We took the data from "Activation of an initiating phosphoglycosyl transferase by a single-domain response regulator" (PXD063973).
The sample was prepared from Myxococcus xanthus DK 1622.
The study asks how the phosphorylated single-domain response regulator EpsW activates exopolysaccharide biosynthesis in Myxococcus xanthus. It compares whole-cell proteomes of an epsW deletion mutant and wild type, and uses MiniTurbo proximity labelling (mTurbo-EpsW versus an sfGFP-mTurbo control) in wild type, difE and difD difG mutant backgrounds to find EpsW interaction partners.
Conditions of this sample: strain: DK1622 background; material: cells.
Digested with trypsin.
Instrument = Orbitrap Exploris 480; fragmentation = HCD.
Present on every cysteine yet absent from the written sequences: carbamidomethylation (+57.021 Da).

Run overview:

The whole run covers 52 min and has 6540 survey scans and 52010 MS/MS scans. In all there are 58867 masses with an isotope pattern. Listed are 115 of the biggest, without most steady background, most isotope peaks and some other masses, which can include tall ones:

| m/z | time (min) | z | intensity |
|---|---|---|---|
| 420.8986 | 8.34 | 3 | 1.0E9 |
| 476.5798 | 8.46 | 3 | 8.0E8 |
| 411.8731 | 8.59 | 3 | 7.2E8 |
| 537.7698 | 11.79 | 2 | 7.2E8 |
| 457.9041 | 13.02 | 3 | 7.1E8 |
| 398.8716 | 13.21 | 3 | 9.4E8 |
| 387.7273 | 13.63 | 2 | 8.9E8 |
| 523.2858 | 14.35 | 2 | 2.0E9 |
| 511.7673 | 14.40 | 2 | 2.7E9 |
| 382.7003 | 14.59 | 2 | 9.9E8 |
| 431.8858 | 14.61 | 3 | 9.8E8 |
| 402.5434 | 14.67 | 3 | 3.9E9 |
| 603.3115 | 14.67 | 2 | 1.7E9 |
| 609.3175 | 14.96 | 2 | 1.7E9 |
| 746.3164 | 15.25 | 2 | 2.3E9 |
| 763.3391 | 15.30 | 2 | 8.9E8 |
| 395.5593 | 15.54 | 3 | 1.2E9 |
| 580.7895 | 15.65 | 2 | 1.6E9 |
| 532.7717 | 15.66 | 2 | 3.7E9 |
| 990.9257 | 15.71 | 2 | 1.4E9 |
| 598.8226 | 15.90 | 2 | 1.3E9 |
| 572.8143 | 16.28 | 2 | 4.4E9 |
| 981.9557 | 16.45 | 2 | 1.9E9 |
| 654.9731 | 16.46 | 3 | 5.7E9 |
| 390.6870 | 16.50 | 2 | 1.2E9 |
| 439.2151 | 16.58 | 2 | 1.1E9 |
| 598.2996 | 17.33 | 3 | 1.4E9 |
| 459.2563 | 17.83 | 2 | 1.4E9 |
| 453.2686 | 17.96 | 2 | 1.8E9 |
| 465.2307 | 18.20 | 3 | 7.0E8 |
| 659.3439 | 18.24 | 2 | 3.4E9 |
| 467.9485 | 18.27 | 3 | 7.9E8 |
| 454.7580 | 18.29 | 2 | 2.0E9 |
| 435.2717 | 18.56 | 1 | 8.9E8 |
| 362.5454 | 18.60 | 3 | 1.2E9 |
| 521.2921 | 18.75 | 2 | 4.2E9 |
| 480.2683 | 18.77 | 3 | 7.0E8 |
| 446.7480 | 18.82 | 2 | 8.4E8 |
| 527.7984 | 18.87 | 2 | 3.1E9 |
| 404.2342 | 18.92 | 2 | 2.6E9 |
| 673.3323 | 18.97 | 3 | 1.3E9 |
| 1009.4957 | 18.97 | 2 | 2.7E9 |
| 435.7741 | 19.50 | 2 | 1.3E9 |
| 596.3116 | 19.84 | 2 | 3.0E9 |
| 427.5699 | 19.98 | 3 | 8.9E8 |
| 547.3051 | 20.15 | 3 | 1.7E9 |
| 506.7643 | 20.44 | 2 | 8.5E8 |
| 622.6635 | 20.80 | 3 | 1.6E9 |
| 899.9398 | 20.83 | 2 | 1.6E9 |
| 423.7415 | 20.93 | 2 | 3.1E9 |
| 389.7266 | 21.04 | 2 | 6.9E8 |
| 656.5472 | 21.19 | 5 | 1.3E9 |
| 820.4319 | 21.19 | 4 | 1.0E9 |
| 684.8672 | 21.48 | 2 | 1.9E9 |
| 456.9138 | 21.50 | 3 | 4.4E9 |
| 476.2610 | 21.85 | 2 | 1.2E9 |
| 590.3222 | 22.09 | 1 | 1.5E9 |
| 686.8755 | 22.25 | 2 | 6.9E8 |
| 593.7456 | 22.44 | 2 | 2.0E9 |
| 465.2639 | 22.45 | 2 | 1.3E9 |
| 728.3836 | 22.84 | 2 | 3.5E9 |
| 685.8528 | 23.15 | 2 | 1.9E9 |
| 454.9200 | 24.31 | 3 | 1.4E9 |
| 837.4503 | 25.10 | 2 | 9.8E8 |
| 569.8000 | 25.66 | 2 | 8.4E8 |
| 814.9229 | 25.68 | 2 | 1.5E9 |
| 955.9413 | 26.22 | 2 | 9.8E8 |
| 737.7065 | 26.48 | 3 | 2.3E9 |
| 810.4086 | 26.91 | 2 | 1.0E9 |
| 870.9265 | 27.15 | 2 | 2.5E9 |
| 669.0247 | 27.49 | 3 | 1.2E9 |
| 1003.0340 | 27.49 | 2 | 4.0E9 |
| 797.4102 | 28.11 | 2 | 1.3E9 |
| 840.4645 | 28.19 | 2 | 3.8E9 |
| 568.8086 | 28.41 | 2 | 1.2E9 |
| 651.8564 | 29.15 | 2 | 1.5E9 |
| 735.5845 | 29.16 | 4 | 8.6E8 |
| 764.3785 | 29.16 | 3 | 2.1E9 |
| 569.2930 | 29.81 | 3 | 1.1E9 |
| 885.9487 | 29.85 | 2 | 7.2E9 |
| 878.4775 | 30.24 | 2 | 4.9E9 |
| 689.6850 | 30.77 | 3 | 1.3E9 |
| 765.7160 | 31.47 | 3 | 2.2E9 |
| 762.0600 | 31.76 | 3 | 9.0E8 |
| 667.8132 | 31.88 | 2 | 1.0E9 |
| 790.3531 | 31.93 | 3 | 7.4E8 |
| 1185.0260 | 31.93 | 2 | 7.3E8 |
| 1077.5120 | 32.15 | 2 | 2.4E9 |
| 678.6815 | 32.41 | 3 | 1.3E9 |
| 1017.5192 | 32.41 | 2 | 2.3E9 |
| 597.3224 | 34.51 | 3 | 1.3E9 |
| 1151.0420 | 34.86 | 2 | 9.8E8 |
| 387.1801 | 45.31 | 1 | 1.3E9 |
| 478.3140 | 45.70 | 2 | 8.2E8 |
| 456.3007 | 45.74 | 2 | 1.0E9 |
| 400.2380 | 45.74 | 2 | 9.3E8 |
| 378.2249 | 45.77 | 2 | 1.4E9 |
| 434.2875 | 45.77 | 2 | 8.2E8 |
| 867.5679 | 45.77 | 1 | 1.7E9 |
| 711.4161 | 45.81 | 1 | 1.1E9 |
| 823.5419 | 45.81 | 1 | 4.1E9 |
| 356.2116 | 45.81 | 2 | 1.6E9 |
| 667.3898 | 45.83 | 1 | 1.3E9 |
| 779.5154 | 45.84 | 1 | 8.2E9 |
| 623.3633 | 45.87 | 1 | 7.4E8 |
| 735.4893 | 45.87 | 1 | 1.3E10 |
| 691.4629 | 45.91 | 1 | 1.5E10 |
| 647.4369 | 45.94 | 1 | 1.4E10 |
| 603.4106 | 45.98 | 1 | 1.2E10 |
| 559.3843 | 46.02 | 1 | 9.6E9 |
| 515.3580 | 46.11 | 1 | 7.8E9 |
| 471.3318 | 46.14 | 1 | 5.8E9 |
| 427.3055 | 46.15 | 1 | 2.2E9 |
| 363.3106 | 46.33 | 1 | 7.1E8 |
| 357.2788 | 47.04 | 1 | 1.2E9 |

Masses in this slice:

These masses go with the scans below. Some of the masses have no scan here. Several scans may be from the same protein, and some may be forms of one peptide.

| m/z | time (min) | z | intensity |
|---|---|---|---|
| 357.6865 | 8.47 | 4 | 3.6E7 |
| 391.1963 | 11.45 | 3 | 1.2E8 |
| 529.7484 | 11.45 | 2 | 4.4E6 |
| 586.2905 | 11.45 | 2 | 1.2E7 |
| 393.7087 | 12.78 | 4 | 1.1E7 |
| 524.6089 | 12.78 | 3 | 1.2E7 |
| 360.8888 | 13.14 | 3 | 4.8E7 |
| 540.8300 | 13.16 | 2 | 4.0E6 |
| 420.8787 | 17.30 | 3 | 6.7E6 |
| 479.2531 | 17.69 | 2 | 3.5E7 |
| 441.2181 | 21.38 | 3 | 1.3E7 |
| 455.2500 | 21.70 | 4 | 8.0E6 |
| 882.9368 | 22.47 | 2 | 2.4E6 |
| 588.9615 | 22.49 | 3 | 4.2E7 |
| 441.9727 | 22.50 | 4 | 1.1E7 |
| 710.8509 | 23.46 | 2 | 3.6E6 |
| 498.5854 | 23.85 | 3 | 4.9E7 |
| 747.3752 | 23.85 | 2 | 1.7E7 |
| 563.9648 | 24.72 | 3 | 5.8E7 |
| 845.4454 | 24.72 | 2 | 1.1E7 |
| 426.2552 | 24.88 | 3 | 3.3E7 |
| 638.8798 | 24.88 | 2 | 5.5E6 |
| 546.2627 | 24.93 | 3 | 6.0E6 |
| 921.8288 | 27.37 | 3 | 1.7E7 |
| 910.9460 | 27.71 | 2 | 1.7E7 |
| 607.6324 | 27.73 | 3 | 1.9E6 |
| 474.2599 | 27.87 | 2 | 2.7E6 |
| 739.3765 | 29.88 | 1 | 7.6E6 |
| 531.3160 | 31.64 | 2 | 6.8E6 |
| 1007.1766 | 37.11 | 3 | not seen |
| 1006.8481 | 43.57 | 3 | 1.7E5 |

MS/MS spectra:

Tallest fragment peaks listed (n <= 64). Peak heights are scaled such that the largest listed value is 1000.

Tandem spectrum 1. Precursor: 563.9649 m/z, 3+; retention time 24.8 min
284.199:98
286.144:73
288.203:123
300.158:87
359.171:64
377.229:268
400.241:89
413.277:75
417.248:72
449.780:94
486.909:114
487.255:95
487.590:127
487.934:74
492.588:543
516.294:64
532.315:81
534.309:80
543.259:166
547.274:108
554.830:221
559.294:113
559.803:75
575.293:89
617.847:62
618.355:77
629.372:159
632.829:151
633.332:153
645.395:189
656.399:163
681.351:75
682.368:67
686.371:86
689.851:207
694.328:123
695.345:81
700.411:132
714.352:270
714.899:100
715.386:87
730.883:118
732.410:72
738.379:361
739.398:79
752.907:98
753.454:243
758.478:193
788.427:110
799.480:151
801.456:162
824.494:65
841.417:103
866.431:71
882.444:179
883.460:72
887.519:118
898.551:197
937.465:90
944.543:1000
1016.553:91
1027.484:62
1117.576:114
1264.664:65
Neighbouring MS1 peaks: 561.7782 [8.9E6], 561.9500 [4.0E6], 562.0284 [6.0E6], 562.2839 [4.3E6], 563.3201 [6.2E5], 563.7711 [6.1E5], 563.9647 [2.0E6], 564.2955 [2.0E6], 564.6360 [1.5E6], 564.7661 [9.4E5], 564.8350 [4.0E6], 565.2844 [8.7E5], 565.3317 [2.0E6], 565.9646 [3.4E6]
Peak assignments: 288.203 is y2 +LR, 417.248 is y3 +E, 1117.576 is y9, 559.294 is y9^2, 1264.664 is y10 +F, 632.829 is y10^2, 689.851 is y11^2 +N, 738.379 is y12^2 +P, 492.588 is y12^3, 284.199 is a3, 633.332 is y10^2 M+1
Leading candidate: TLPNFTEDNIKELR
Match confidence: 99%

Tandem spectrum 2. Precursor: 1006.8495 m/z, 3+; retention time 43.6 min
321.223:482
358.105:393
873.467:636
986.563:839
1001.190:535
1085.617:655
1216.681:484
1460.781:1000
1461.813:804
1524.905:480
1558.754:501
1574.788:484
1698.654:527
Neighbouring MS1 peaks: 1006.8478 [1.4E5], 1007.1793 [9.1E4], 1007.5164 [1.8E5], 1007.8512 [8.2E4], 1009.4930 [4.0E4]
Peak assignments: 873.467 is y8, 1085.617 is y10 +VL, 1460.781 is y13 +PFM, 1558.754 is b15
Leading candidate: ISNALVSDKGEGCINPFMVLNELEAGLK
Match confidence: 60%

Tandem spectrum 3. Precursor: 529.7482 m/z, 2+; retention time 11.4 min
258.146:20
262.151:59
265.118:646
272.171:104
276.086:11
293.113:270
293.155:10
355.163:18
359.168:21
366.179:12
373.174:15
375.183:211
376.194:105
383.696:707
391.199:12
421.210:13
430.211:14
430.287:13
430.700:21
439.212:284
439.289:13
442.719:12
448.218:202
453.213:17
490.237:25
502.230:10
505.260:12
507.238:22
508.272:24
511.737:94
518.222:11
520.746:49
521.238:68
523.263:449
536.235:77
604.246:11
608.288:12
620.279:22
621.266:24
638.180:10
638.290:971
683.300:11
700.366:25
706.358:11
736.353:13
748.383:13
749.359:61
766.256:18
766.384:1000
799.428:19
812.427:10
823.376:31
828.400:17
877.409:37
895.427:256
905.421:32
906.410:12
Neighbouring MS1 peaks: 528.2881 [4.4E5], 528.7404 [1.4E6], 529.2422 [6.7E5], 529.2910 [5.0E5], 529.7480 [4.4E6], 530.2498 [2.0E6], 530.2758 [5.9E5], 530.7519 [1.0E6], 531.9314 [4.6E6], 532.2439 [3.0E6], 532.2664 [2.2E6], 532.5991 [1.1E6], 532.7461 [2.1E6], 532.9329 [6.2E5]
Peak assignments: 262.151 is y2 +SR, 376.194 is y3 +N, 523.263 is y4 +F, 638.290 is y5 +D, 766.384 is y6 +K, 383.696 is y6^2, 895.427 is y7 +E, 448.218 is y7^2, 293.113 is b2 +YE, 421.210 is b3 +K, 536.235 is b4 +D, 683.300 is b5 +F, 359.168 is y3-NH3, 620.279 is y5-H2O, 621.266 is y5-NH3, 749.359 is y6-NH3, 375.183 is y6-NH3^2, 877.409 is y7-H2O, 439.212 is y7-H2O^2, 518.222 is b4-H2O, 265.118 is a2, 520.746 is p-H2O^2, 521.238 is p-NH3^2, 258.146 is int EK, 355.163 is int EKD-H2O, 373.174 is int EKD, 391.199 is int KDF
Leading candidate: YEKDFNSR
Match confidence: 99%

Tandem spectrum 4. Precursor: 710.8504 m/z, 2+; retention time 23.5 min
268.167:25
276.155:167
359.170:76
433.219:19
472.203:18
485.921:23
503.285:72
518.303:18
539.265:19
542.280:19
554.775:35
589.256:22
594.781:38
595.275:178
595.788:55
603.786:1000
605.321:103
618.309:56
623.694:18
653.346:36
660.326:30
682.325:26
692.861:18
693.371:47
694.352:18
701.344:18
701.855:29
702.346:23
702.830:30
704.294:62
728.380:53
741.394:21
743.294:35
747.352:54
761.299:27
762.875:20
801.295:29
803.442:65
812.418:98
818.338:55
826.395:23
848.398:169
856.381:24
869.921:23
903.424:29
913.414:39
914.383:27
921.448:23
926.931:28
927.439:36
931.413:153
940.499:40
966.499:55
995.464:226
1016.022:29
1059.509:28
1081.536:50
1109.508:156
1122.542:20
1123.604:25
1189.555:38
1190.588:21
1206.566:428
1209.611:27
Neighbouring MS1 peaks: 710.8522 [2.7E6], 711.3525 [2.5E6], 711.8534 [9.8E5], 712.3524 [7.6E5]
Relative to scan 1, the neutral mass is about 269.19 Da lighter. Shifted by that mass, divided by the ion's charge: scan 1's y9 to 848.398 (y7 here), y10 to 995.464 (y8 here), y12^2 to 603.786 (y10^2 here).
Peak assignments: 276.155 is y2 +KE, 503.285 is y4 +NI, 618.309 is y5 +D, 747.352 is y6 +E, 848.398 is y7 +T, 995.464 is y8 +F, 1109.508 is y9 +N, 1206.566 is y10 +P, 603.786 is y10^2, 660.326 is y11^2 +L, 594.781 is y10-H2O^2, 595.275 is y10-NH3^2, 359.170 is int PNF, 472.203 is int EDNI
Leading candidate: TLPNFTEDNIKE
Match confidence: 99%

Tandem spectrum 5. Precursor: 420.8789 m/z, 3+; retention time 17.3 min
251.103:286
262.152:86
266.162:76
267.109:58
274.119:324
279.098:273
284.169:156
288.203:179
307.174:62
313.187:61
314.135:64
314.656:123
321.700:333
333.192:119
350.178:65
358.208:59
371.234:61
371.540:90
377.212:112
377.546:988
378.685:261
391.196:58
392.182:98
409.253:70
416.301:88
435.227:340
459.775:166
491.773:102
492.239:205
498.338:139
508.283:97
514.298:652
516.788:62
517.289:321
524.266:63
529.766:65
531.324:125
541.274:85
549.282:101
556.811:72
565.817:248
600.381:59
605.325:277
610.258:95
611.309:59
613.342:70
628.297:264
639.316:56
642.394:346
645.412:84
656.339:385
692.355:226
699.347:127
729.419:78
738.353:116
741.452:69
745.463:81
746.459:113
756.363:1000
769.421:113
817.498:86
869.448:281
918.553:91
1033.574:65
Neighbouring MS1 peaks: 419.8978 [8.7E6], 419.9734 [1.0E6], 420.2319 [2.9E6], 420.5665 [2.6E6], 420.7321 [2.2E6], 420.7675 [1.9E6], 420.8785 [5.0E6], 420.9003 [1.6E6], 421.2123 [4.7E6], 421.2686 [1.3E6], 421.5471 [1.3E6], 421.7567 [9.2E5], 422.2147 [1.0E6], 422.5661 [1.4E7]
Peak assignments: 284.169 is y2 +HK, 541.274 is y4 +QE, 628.297 is y5 +S, 314.656 is y5^2, 699.347 is y6 +A, 350.178 is y6^2, 756.363 is y7 +G, 378.685 is y7^2, 869.448 is y8 +L, 435.227 is y8^2, 491.773 is y9^2 +L, 549.282 is y10^2 +D, 279.098 is b2 +YD, 392.182 is b3 +L, 266.162 is y2-H2O, 738.353 is y7-H2O, 251.103 is a2
Leading candidate: YDLLGASQEHK
Match confidence: 99%

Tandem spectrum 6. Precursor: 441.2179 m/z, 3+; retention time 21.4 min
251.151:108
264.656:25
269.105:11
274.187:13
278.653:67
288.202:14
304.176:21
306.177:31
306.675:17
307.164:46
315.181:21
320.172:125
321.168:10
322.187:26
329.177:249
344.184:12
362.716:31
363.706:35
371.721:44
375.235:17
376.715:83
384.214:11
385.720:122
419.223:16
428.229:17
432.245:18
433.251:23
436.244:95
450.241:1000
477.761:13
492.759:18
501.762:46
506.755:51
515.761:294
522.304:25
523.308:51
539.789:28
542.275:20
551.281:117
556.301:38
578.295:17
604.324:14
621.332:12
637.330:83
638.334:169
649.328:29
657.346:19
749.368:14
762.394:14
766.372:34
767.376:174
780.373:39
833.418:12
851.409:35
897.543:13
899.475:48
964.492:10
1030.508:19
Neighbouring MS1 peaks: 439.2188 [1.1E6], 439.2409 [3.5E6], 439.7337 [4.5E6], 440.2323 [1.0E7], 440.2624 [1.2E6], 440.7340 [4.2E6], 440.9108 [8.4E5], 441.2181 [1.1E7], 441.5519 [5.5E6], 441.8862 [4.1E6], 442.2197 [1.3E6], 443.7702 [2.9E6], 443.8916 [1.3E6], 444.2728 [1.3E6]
Peak assignments: 251.151 is b2 +HI, 322.187 is b3 +A, 556.301 is b5 +PH, 278.653 is b5^2, 657.346 is b6 +T, 329.177 is b6^2, 385.720 is b7^2 +L, 899.475 is b8 +E, 450.241 is b8^2, 1030.508 is b9 +M, 515.761 is b9^2, 551.281 is b10^2 +A, 304.176 is b3-H2O, 320.172 is b6-H2O^2, 376.715 is b7-H2O^2, 506.755 is b9-H2O^2, 542.275 is b10-H2O^2, 344.184 is int TLE, 578.295 is int PHTLE
Leading candidate: HIAPHTLEMAAM
Match confidence: 99%

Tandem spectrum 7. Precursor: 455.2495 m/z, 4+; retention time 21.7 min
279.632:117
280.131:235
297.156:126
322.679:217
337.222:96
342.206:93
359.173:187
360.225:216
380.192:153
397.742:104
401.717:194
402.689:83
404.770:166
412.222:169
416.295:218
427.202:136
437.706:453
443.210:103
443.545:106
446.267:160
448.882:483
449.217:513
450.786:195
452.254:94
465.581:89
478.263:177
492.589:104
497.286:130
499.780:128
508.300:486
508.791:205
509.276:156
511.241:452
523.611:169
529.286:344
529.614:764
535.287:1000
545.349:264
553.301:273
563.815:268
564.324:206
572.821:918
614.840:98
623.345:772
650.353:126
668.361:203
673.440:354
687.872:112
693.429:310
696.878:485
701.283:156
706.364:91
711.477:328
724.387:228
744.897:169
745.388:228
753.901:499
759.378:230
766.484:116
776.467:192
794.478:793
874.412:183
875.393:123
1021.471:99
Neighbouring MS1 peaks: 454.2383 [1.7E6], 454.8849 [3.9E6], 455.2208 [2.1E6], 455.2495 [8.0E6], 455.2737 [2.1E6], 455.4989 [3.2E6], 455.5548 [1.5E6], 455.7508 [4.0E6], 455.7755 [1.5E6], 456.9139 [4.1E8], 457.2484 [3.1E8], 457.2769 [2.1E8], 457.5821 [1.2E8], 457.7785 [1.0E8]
Relative to scan 1, the neutral mass is about 128.10 Da heavier. Shifted by that mass, divided by the ion's charge: scan 1's y2 to 416.295 (y3 here), y9^2 to 623.345 (y10^2 here), y10^2 to 696.878 (y11^2 here), y11^2 to 753.901 (y12^2 here), y12^3 to 535.287 (y13^3 here).
Peak assignments: 416.295 is y3 +LRK, 673.440 is y5 +KE, 337.222 is y5^2, 450.786 is y7^2 +NI, 508.300 is y8^2 +D, 572.821 is y9^2 +E, 623.345 is y10^2 +T, 696.878 is y11^2 +F, 753.901 is y12^2 +N, 535.287 is y13^3 +P, 401.717 is y13^4, 563.815 is y9-H2O^2, 687.872 is y11-H2O^2, 744.897 is y12-H2O^2, 745.388 is y12-NH3^2, 359.173 is int PNF
Leading candidate: TLPNFTEDNIKELRK
Match confidence: 99%
Probably mixed in: QNVFDDFHAAAK/3 at m/z 454.89, with 360.225 is y4, 497.286 is y5, 759.378 is y7, 874.412 is y8, 1021.471 is y9

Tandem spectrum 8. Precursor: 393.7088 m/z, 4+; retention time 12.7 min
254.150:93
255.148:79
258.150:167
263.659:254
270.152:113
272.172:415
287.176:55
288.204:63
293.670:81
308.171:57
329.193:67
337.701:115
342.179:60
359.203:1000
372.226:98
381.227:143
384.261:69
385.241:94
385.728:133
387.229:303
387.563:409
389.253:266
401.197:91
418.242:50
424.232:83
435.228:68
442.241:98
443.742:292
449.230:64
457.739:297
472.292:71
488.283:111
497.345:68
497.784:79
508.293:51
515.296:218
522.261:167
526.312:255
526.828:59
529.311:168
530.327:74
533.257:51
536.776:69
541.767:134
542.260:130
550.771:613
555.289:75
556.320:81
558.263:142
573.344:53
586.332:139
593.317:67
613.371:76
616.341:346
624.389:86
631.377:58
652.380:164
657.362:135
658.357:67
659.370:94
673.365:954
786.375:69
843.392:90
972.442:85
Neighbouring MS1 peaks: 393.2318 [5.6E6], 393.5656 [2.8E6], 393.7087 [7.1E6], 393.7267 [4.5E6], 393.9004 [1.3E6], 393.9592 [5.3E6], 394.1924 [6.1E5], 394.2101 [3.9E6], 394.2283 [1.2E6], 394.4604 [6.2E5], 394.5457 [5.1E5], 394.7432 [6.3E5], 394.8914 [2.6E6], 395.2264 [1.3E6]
Peak assignments: 272.172 is y2 +PR, 359.203 is y3 +S, 472.292 is y4 +I, 529.311 is y5 +G, 658.357 is y6 +E, 401.197 is b7^2, 457.739 is b8^2 +L, 522.261 is b9^2 +E, 550.771 is b10^2 +G, 255.148 is y2-NH3, 342.179 is y3-NH3, 449.230 is b8-NH3^2, 541.767 is b10-H2O^2, 542.260 is b10-NH3^2
Leading candidate: KESNREGLEGISPR
Match confidence: 99%

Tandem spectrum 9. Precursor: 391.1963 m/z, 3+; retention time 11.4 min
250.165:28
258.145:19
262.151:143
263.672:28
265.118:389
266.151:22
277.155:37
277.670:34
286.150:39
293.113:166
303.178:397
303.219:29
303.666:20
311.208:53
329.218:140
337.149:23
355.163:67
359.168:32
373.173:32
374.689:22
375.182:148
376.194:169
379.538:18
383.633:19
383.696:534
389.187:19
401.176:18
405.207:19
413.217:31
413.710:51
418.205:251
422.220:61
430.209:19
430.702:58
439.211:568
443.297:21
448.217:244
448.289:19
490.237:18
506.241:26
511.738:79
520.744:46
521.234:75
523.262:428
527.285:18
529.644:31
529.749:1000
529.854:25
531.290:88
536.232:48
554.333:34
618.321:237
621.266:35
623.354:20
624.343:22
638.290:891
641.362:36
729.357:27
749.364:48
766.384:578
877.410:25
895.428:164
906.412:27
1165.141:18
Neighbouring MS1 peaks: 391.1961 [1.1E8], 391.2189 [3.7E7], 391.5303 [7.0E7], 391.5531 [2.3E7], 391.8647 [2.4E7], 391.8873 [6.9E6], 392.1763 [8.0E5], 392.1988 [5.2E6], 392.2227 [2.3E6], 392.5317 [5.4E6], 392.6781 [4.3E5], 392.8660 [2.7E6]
Compared with scan 3, the neutral mass is about 113.09 Da heavier. The two peak together, so the shorter may have broken off the longer in the ion source. Shared peaks include that scan's y2, y3, y4, y5, y6, y6^2, y7 and y7^2.
Peak assignments: 262.151 is y2 +SR, 376.194 is y3 +N, 523.262 is y4 +F, 638.290 is y5 +D, 766.384 is y6 +K, 383.696 is y6^2, 895.428 is y7 +E, 448.217 is y7^2, 529.749 is y8^2 +Y, 277.155 is b2 +IY, 359.168 is y3-NH3, 621.266 is y5-NH3, 749.364 is y6-NH3, 374.689 is y6-H2O^2, 375.182 is y6-NH3^2, 877.410 is y7-H2O, 439.211 is y7-H2O^2, 520.744 is y8-H2O^2, 521.234 is y8-NH3^2, 258.145 is int EK, 265.118 is int YE-CO, 293.113 is int YE, 355.163 is int EKD-H2O, 373.173 is int EKD, 536.232 is int YEKD
Leading candidate: IYEKDFNSR
Match confidence: 99%
Probably mixed in: TKVPQSLDQR/3 at m/z 391.22, with 303.178 is y2, 329.218 is b3, 418.205 is y3, 531.290 is y4, 554.333 is b5, 618.321 is y5, 641.362 is b6

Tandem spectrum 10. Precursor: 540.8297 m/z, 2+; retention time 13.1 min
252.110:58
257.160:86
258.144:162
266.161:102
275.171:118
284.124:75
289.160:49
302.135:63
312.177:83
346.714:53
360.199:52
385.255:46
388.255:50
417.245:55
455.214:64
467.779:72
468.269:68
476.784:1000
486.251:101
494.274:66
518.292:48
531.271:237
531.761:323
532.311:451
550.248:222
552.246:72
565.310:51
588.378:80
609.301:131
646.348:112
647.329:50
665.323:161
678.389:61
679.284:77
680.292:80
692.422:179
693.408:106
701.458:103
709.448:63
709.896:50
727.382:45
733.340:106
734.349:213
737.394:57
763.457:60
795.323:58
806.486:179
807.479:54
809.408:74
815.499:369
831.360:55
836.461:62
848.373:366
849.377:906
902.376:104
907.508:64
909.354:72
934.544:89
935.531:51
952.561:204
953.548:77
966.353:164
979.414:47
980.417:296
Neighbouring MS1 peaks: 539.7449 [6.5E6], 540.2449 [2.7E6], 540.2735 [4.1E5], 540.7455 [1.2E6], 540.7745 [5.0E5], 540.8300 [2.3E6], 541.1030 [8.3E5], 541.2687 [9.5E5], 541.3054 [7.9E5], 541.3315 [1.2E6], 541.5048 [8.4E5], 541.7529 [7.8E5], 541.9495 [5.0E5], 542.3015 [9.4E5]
Peak assignments: 275.171 is y2 +QK, 388.255 is y3 +L, 588.378 is y5 +SL, 701.458 is y6 +L, 815.499 is y7 +N, 952.561 is y8 +H, 476.784 is y8^2, 266.161 is b2 +KH, 693.408 is b6, 806.486 is b7 +L, 934.544 is b8 +Q, 467.779 is b8^2, 257.160 is y2-H2O, 258.144 is y2-NH3, 935.531 is y8-NH3, 468.269 is y8-NH3^2, 532.311 is p-NH3^2
Leading candidate: KHNLSLLQK
Match confidence: 99%

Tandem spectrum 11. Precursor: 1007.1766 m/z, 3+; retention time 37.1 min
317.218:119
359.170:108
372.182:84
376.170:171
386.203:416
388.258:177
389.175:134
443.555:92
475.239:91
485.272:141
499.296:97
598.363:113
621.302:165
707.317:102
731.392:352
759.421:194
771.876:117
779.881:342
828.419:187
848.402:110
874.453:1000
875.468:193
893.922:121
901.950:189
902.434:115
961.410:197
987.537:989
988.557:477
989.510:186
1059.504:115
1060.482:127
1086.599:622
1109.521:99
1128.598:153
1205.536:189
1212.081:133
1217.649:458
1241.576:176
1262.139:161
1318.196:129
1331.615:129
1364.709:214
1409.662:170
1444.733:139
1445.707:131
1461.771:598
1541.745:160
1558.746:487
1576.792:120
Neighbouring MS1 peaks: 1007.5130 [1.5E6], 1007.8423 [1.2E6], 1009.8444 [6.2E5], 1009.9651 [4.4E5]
Peak assignments: 317.218 is y3 +GLK, 388.258 is y4 +A, 759.421 is y7 +ELE, 874.453 is y8 +N(deam), 987.537 is y9 +L, 1086.599 is y10 +V, 1217.649 is y11 +M, 1364.709 is y12 +F, 1461.771 is y13 +P, 731.392 is y13^2, 386.203 is b4, 499.296 is b5 +L, 598.363 is b6 +V, 1331.615 is b13, 1444.733 is b14 +I, 1558.746 is b15 +N, 779.881 is b15^2, 828.419 is b16^2 +P, 901.950 is b17^2 +F, 485.272 is y9-H2O^2, 1541.745 is b15-NH3, 359.170 is int NPF, 376.170 is int PFM, 475.239 is int PFMV
Leading candidate: ISNALVSDKGEGCINPFMVLN(deam)ELEAGLK
Match confidence: 98%

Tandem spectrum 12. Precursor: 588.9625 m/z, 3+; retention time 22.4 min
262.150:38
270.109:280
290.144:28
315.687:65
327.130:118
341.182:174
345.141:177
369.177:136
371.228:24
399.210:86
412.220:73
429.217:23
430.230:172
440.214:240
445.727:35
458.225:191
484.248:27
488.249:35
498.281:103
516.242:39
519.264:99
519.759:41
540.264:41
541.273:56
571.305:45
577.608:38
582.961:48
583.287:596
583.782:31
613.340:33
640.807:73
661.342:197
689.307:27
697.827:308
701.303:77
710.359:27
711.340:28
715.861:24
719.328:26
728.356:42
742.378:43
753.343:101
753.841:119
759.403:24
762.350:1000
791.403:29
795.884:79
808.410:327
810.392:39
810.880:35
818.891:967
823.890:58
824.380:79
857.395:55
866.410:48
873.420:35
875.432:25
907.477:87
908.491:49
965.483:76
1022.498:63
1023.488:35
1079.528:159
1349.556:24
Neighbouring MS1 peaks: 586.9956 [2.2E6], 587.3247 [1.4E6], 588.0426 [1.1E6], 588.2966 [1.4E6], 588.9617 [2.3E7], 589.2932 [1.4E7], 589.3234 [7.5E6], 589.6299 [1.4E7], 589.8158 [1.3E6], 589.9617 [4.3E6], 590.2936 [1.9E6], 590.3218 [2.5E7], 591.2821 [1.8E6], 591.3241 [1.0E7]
Peak assignments: 290.144 is y2 +DR, 315.687 is y5^2 +ALR, 759.403 is y6 +E, 445.727 is y7^2 +M, 519.264 is y8^2 +F, 583.782 is y9^2 +E, 640.807 is y10^2 +N, 697.827 is y11^2 +N, 762.350 is y12^2 +E, 818.891 is y13^2 +L, 371.228 is b3 +KLE, 728.356 is b6 +NNE, 875.432 is b7 +F, 795.884 is b13^2, 429.217 is y3-NH3, 613.340 is y5-NH3, 742.378 is y6-NH3, 873.420 is y7-NH3, 689.307 is y11-NH3^2, 753.343 is y12-H2O^2, 753.841 is y12-NH3^2, 711.340 is b6-NH3, 582.961 is p-H2O^3, 583.287 is p-NH3^3
Leading candidate: KLENNEFMEALRDR
Match confidence: 99%

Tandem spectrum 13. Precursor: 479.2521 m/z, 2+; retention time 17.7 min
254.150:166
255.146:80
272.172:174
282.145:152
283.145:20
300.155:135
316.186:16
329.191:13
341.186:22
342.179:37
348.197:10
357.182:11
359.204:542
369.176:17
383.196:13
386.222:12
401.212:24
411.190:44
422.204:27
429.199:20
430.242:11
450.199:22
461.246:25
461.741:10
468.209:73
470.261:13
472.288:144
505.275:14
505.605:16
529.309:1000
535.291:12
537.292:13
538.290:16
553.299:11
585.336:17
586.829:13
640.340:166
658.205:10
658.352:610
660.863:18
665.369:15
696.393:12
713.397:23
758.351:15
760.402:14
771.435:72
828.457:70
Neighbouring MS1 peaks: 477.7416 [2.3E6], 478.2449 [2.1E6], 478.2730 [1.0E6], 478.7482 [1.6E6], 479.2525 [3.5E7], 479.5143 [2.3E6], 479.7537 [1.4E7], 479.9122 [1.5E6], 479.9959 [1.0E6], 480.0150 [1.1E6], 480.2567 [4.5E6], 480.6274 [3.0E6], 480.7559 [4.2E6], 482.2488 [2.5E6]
Against scan 8, this peptide measures about 614.32 Da lighter. Recurring here: that scan's y2, y3, y4, y5 and y6.
Peak assignments: 272.172 is y2 +PR, 359.204 is y3 +S, 472.288 is y4 +I, 529.309 is y5 +G, 658.352 is y6 +E, 771.435 is y7 +L, 386.222 is y7^2, 828.457 is y8 +G, 300.155 is b3 +EGL, 429.199 is b4 +E, 255.146 is y2-NH3, 342.179 is y3-NH3, 640.340 is y6-H2O, 282.145 is b3-H2O, 411.190 is b4-H2O, 468.209 is b5-H2O
Leading candidate: EGLEGISPR
Match confidence: 99%

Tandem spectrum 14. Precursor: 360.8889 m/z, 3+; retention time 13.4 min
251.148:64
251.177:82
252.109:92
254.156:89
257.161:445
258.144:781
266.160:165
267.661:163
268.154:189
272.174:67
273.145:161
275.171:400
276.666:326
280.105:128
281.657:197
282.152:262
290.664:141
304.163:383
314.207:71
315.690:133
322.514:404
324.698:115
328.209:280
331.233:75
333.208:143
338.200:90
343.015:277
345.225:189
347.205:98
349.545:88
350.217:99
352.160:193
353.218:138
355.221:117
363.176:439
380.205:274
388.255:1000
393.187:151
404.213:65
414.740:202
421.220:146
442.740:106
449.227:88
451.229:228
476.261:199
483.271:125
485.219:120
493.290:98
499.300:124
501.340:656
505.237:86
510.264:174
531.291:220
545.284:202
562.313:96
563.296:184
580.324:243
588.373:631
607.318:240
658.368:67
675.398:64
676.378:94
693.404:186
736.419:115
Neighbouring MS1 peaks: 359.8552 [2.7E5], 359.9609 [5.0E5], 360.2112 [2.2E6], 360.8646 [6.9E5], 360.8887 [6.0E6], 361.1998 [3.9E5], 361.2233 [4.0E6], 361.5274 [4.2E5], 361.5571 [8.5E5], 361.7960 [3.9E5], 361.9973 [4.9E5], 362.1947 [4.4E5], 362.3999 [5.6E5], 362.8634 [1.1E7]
The same neutral mass as scan 10, in a different charge state and at about the same time. Shared peaks include that scan's b2, b6, y2, y3 and y5.
Peak assignments: 275.171 is y2 +QK, 388.255 is y3 +L, 501.340 is y4 +L, 251.177 is y4^2, 588.373 is y5 +S, 266.160 is b2 +KH, 380.205 is b3 +N, 493.290 is b4 +L, 580.324 is b5 +S, 290.664 is b5^2, 693.404 is b6 +L, 347.205 is b6^2, 257.161 is y2-H2O, 258.144 is y2-NH3, 363.176 is b3-NH3, 476.261 is b4-NH3, 562.313 is b5-H2O, 563.296 is b5-NH3, 281.657 is b5-H2O^2, 282.152 is b5-NH3^2, 675.398 is b6-H2O, 676.378 is b6-NH3, 338.200 is b6-H2O^2, 252.109 is int HN, 314.207 is int LSL
Leading candidate: KHNLSLLQK
Match confidence: 99%

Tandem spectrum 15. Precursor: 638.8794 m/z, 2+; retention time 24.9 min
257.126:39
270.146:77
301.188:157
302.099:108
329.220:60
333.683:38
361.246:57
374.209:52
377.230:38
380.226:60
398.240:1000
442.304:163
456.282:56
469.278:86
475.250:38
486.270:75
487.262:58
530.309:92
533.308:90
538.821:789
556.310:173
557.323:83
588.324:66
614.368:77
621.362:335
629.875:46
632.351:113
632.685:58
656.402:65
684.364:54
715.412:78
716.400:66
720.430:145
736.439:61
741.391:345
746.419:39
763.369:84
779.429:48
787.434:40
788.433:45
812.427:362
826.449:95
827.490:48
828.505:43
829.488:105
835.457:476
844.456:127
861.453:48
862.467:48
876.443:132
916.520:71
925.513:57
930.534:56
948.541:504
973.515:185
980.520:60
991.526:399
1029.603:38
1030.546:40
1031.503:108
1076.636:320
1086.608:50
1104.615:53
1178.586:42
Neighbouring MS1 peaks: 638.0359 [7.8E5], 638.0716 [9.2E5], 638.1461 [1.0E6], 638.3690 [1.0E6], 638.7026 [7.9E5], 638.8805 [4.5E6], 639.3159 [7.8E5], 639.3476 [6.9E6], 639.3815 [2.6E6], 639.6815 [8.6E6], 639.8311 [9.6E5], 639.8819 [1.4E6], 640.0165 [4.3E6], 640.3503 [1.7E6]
Peak assignments: 361.246 is y3 +ITK, 621.362 is y5 +PY, 720.430 is y6 +V, 835.457 is y7 +D, 948.541 is y8 +I, 1076.636 is y9 +K, 538.821 is y9^2, 329.220 is b3 +TVK, 442.304 is b4 +I, 557.323 is b5 +D, 656.402 is b6 +V, 377.230 is b7^2 +P, 916.520 is b8 +Y, 1029.603 is b9 +I, 930.534 is y8-H2O, 530.309 is y9-NH3^2, 629.875 is p-H2O^2, 374.209 is int PYI, 456.282 is int VKID
Leading candidate: TVKIDVPYITK
Match confidence: 99%

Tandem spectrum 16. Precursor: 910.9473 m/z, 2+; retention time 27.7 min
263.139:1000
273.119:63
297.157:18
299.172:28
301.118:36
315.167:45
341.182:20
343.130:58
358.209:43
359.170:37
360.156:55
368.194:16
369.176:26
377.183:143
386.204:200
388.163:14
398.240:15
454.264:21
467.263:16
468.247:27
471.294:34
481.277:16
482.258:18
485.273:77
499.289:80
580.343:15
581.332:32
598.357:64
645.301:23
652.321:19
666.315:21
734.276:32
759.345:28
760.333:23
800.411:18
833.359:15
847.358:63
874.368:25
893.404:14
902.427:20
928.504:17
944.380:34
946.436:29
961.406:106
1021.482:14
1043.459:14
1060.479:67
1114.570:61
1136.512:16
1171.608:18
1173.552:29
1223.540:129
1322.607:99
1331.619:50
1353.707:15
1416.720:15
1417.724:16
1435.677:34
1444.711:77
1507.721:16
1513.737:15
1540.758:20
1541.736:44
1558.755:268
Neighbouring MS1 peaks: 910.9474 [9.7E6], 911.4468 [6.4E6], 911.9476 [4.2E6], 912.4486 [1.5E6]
Against scan 11, this peptide measures about 1198.63 Da lighter. Recurring here: scan 11's b4, b5, b6, b13, b14 and b15. Moved by the same mass: that scan's y13 to 263.139 (y2 here).
Peak assignments: 263.139 is y2 +PF, 377.183 is y3 +N, 1021.482 is y9, 1136.512 is y10 +D, 1223.540 is y11 +S, 1322.607 is y12 +V, 1435.677 is y13 +L, 315.167 is b3 +ISN, 386.204 is b4 +A, 499.289 is b5 +L, 598.357 is b6 +V, 800.411 is b8 +SD, 928.504 is b9 +K, 1114.570 is b11 +GE, 1171.608 is b12 +G, 1331.619 is b13 +C, 666.315 is b13^2, 1444.711 is b14 +I, 1558.755 is b15 +N, 359.170 is y3-H2O, 360.156 is y3-NH3, 297.157 is b3-H2O, 368.194 is b4-H2O, 369.176 is b4-NH3, 481.277 is b5-H2O, 482.258 is b5-NH3, 580.343 is b6-H2O, 581.332 is b6-NH3, 1540.758 is b15-H2O, 1541.736 is b15-NH3, 358.209 is a4, 471.294 is a5, 1416.720 is a14, 902.427 is p-NH3^2, 273.119 is int SNA, 299.172 is int NAL, 388.163 is int CIN, 398.240 is int NALV, 1417.724 is a14 M+1
Leading candidate: ISNALVSDKGEGCINPF
Match confidence: 99%

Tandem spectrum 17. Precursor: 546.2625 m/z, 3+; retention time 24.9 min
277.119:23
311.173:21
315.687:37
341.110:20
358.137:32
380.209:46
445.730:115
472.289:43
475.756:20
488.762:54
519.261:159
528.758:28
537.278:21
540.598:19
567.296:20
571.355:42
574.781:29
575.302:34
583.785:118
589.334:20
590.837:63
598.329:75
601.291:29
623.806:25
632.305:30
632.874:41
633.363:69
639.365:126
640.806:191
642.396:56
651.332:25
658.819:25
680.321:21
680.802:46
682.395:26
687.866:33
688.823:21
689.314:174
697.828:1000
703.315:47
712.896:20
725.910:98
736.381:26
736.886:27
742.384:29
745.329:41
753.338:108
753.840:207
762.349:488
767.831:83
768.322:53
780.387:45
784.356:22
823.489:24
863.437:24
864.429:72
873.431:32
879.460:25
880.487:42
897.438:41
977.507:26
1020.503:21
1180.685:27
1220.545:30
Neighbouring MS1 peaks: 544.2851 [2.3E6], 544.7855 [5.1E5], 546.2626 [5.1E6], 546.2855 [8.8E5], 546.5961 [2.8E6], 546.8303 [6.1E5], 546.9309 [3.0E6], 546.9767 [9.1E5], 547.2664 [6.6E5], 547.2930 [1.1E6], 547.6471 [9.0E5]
Against scan 12, the neutral mass is about 128.10 Da lighter. Shared peaks include scan 12's y5^2, y7^2, y8^2, y9^2, y10^2, y11^2 and y12^2.
Peak assignments: 315.687 is y5^2, 380.209 is y6^2 +E, 445.730 is y7^2 +M, 519.261 is y8^2 +F, 583.785 is y9^2 +E, 640.806 is y10^2 +N, 697.828 is y11^2 +N, 762.349 is y12^2 +E, 742.384 is y6-NH3, 873.431 is y7-NH3, 574.781 is y9-H2O^2, 688.823 is y11-H2O^2, 689.314 is y11-NH3^2, 753.338 is y12-H2O^2, 753.840 is y12-NH3^2, 277.119 is int EF, 358.137 is int ENN
Leading candidate: LENNEFMEALRDR
Match confidence: 99%

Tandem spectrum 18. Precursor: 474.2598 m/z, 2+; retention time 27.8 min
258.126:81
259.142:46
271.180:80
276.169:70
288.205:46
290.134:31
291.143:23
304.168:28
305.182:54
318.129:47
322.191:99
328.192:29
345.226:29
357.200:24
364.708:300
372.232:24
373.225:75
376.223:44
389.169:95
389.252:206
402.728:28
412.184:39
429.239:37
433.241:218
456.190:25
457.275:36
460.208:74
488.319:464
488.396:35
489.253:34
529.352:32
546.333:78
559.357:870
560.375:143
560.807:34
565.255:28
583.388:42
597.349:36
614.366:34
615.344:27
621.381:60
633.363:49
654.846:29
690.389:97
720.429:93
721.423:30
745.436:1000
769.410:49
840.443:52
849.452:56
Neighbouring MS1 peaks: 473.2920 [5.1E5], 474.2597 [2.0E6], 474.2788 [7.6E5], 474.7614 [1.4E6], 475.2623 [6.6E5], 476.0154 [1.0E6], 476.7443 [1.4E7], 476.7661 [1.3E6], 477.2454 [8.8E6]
Peak assignments: 276.169 is y2 +TR, 389.252 is y3 +L, 488.319 is y4 +V, 559.357 is y5 +A, 745.436 is y6 +W, 373.225 is y6^2, 389.169 is b3 +AMW, 460.208 is b4 +A, 259.142 is y2-NH3, 372.232 is y3-NH3, 271.180 is y5-H2O^2, 364.708 is y6-NH3^2, 258.126 is int WA, 290.134 is int MW-CO, 318.129 is int MW
Leading candidate: AMWAVLTR
Match confidence: 99%

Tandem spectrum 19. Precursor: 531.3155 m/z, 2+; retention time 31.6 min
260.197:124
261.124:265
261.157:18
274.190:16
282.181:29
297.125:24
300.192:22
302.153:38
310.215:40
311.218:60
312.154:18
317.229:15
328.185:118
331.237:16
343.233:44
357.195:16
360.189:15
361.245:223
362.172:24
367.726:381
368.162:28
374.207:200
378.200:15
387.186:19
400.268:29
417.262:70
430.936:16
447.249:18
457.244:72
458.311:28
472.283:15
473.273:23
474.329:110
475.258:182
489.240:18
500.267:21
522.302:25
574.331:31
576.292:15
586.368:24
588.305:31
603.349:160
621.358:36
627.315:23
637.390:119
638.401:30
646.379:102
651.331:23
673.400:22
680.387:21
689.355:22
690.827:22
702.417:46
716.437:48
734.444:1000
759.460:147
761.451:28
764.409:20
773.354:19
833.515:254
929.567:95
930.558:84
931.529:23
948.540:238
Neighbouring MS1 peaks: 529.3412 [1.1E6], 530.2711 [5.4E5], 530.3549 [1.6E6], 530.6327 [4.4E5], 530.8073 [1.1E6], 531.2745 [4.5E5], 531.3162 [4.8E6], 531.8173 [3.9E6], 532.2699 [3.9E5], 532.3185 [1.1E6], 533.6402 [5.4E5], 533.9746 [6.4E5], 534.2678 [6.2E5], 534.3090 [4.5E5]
Peak assignments: 260.197 is y2 +KL, 361.245 is y3 +T, 474.329 is y4 +I, 637.390 is y5 +Y, 734.444 is y6 +P, 367.726 is y6^2, 833.515 is y7 +V, 417.262 is y7^2, 948.540 is y8 +D, 328.185 is b3 +IDV, 588.305 is b5 +PY, 343.233 is y3-H2O, 716.437 is y6-H2O, 300.192 is a3, 261.124 is int PY, 312.154 is int DVP, 360.189 is int VPY, 374.207 is int PYI, 378.200 is int YIT, 473.273 is int VPYI, 475.258 is int PYIT, 603.349 is int PYITK
Leading candidate: IDVPYITKL
Match confidence: 99%

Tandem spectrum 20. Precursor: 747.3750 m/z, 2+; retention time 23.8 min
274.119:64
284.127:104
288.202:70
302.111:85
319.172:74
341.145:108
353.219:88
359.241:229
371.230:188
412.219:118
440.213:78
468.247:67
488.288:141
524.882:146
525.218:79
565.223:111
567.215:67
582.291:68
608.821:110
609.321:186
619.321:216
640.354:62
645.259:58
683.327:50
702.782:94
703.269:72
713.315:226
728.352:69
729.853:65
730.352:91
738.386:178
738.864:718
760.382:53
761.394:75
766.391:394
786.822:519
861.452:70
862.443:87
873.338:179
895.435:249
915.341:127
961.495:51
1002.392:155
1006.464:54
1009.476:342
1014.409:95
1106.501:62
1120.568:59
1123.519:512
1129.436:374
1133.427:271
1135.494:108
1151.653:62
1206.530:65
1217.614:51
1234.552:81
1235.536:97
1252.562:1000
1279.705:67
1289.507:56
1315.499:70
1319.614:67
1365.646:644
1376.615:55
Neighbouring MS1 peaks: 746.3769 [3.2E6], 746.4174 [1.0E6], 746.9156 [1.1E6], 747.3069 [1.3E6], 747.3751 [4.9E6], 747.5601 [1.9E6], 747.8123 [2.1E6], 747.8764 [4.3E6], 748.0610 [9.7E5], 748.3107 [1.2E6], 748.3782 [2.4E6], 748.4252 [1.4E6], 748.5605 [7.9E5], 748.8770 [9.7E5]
Compared with scan 12, the neutral mass is about 271.13 Da lighter. The peaks in common include that scan's b3 and b6. Moved by the same mass, divided by the ion's charge: scan 12's y13^2 to 683.327 (y11^2 here).
Peak assignments: 288.202 is y2 +LR, 359.241 is y3 +A, 488.288 is y4 +E, 619.321 is y5 +M, 766.391 is y6 +F, 895.435 is y7 +E, 1009.476 is y8 +N, 1123.519 is y9 +N, 1252.562 is y10 +E, 1365.646 is y11 +L, 683.327 is y11^2, 371.230 is b3 +KLE, 728.352 is b6 +NNE, 1006.464 is b8 +FM, 1319.614 is b11 +EAL, 1106.501 is y9-NH3, 1234.552 is y10-H2O, 1235.536 is y10-NH3, 353.219 is b3-H2O, 468.247 is b4-NH3, 582.291 is b5-NH3, 738.864 is p-NH3^2
Leading candidate: KLENNEFMEALR
Match confidence: 99%

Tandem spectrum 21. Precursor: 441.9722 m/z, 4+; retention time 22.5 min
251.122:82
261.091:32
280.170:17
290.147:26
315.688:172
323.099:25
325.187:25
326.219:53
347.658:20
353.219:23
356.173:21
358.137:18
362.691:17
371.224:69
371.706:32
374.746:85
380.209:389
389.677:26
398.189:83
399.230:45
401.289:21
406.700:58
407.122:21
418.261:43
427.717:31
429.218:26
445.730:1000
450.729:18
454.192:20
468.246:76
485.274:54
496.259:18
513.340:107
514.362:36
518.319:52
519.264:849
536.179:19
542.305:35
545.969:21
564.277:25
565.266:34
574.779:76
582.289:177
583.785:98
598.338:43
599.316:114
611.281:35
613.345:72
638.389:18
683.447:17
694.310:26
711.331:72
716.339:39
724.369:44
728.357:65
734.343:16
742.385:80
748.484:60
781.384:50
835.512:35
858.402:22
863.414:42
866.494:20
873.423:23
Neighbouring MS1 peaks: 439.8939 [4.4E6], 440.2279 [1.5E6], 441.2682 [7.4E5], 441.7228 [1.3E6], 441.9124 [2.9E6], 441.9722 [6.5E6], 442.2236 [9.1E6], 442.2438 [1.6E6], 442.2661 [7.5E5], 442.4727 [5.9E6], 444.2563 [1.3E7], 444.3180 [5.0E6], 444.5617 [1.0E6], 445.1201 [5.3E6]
The same neutral mass as scan 12, at another charge and at about the same time. Recurring here: scan 12's b6, y2, y5^2, y7^2, y8^2 and y9^2.
Peak assignments: 290.147 is y2 +DR, 280.170 is y4^2 +LR, 315.688 is y5^2 +A, 380.209 is y6^2 +E, 445.730 is y7^2 +M, 519.264 is y8^2 +F, 583.785 is y9^2 +E, 485.274 is b4, 599.316 is b5 +N, 728.357 is b6 +E, 429.218 is y3-NH3, 542.305 is y4-NH3, 613.345 is y5-NH3, 742.385 is y6-NH3, 873.423 is y7-NH3, 574.779 is y9-H2O^2, 353.219 is b3-H2O, 468.246 is b4-NH3, 582.289 is b5-NH3, 711.331 is b6-NH3, 356.173 is b6-NH3^2, 858.402 is b7-NH3, 261.091 is int ME, 358.137 is int ENN
Leading candidate: KLENNEFMEALRDR
Match confidence: 99%

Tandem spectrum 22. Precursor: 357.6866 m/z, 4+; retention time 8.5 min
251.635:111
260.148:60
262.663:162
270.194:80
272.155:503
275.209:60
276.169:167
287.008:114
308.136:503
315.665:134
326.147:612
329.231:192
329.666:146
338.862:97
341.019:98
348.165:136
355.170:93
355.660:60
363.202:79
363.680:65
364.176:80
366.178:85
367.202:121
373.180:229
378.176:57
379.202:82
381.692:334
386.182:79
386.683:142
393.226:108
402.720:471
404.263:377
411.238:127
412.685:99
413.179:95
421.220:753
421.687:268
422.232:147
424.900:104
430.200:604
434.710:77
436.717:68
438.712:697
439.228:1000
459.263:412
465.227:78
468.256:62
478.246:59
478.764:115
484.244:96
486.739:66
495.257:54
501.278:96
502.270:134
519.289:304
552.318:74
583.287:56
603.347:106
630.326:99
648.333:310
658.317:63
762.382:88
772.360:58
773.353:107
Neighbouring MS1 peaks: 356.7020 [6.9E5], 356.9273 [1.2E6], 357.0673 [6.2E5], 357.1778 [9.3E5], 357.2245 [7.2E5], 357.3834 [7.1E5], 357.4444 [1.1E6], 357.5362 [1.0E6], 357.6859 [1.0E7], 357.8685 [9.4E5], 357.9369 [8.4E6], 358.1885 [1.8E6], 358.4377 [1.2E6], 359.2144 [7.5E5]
Peak assignments: 404.263 is y3 +TRK, 519.289 is y4 +D, 260.148 is y4^2, 648.333 is y5 +E, 762.382 is y6 +N, 381.692 is y6^2, 438.712 is y7^2 +N, 495.257 is y8^2 +I, 326.147 is b3 +THS, 439.228 is b4 +L, 552.318 is b5 +I, 501.278 is y4-H2O, 502.270 is y4-NH3, 251.635 is y4-NH3^2, 630.326 is y5-H2O, 315.665 is y5-H2O^2, 373.180 is y6-NH3^2, 430.200 is y7-NH3^2, 486.739 is y8-NH3^2, 308.136 is b3-H2O, 421.220 is b4-H2O, 411.238 is a4
Leading candidate: THSLINNEDTRK
Match confidence: 99%

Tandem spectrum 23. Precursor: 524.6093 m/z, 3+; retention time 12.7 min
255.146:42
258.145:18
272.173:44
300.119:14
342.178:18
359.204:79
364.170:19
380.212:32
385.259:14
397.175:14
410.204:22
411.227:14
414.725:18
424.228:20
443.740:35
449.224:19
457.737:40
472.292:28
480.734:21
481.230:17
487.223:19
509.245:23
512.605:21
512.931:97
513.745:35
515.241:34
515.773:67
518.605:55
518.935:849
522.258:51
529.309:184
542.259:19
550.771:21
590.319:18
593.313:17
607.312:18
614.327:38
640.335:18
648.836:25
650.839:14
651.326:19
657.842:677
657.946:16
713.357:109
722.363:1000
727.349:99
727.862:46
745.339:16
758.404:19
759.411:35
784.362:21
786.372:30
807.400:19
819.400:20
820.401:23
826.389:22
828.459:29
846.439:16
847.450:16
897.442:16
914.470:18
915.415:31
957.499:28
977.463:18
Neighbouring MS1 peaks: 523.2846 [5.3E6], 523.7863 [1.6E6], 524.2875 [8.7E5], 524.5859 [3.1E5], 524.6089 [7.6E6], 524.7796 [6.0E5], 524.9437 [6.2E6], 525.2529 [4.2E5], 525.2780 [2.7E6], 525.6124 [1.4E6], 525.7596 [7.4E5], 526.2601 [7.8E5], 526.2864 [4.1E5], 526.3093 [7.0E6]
The same neutral mass as scan 8, in a different charge state and at about the same time. Recurring here: scan 8's b8^2, b9^2, b10^2, y2, y3, y4 and y5.
Peak assignments: 272.173 is y2 +PR, 359.204 is y3 +S, 472.292 is y4 +I, 529.309 is y5 +G, 828.459 is y8 +GLE, 957.499 is y9 +E, 614.327 is y11^2 +NR, 657.842 is y12^2 +S, 722.363 is y13^2 +E, 258.145 is b2 +KE, 914.470 is b8, 457.737 is b8^2, 522.258 is b9^2 +E, 550.771 is b10^2 +G, 607.312 is b11^2 +I, 255.146 is y2-NH3, 342.178 is y3-NH3, 640.335 is y6-H2O, 648.836 is y12-H2O^2, 713.357 is y13-H2O^2, 364.170 is b6-NH3^2, 784.362 is b7-NH3, 897.442 is b8-NH3, 449.224 is b8-NH3^2, 513.745 is b9-NH3^2, 542.259 is b10-NH3^2, 518.605 is p-H2O^3, 518.935 is p-NH3^3, 487.223 is int ESNR
Leading candidate: KESNREGLEGISPR
Match confidence: 99%

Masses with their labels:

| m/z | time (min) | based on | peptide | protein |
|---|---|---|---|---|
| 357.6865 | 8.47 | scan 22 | THSLINNEDTRK | prkA |
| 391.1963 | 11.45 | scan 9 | IYEKDFNSR | prkA |
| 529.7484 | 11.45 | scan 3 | YEKDFNSR | prkA |
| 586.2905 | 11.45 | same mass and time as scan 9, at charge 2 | IYEKDFNSR | prkA |
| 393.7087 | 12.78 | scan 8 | KESNREGLEGISPR | prkA |
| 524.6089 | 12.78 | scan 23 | KESNREGLEGISPR | prkA |
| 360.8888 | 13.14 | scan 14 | KHNLSLLQK | prkA |
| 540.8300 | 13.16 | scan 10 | KHNLSLLQK | prkA |
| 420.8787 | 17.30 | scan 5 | YDLLGASQEHK | prkA |
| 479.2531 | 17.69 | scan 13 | EGLEGISPR | prkA |
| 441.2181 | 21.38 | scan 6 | HIAPHTLEMAAM | prkA |
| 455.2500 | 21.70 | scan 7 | TLPNFTEDNIKELRK | prkA |
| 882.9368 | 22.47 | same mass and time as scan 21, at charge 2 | KLENNEFMEALRDR | prkA |
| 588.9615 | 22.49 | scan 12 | KLENNEFMEALRDR | prkA |
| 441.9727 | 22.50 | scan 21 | KLENNEFMEALRDR | prkA |
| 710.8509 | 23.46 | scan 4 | TLPNFTEDNIKE | prkA |
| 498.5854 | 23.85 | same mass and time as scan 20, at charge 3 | KLENNEFMEALR | prkA |
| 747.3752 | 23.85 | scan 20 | KLENNEFMEALR | prkA |
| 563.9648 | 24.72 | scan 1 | TLPNFTEDNIKELR | prkA |
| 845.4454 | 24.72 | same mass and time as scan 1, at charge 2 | TLPNFTEDNIKELR | prkA |
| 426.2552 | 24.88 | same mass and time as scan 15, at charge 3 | TVKIDVPYITK | prkA |
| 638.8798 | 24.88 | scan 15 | TVKIDVPYITK | prkA |
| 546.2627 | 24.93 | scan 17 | LENNEFMEALRDR | prkA |
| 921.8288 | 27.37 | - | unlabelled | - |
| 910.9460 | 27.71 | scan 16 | ISNALVSDKGEGCINPF | prkA |
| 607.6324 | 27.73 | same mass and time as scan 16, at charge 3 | ISNALVSDKGEGCINPF | prkA |
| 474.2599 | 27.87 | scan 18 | AMWAVLTR | prkA |
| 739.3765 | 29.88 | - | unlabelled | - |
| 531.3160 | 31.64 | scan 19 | IDVPYITKL | prkA |
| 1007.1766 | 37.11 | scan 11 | ISNALVSDKGEGCINPFMVLN(deam)ELEAGLK | prkA |
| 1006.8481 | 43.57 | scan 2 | ISNALVSDKGEGCINPFMVLNELEAGLK (uncertain) | prkA, if the peptide is right |

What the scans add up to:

- Scans 1, 3, 4, 5, 6, 7, 8, 9, 10, 11, 12, 13, 14, 15, 16, 17, 18, 19, 20, 21, 22 and 23: 19 peptides of PrkA protein (prkA, Q1D060). These scans cover residues 314-324, 350-375, 381-389, 395-412, 418-426, 434-461 and 467-506 of its 687 residues. Scan 2 may belong here too.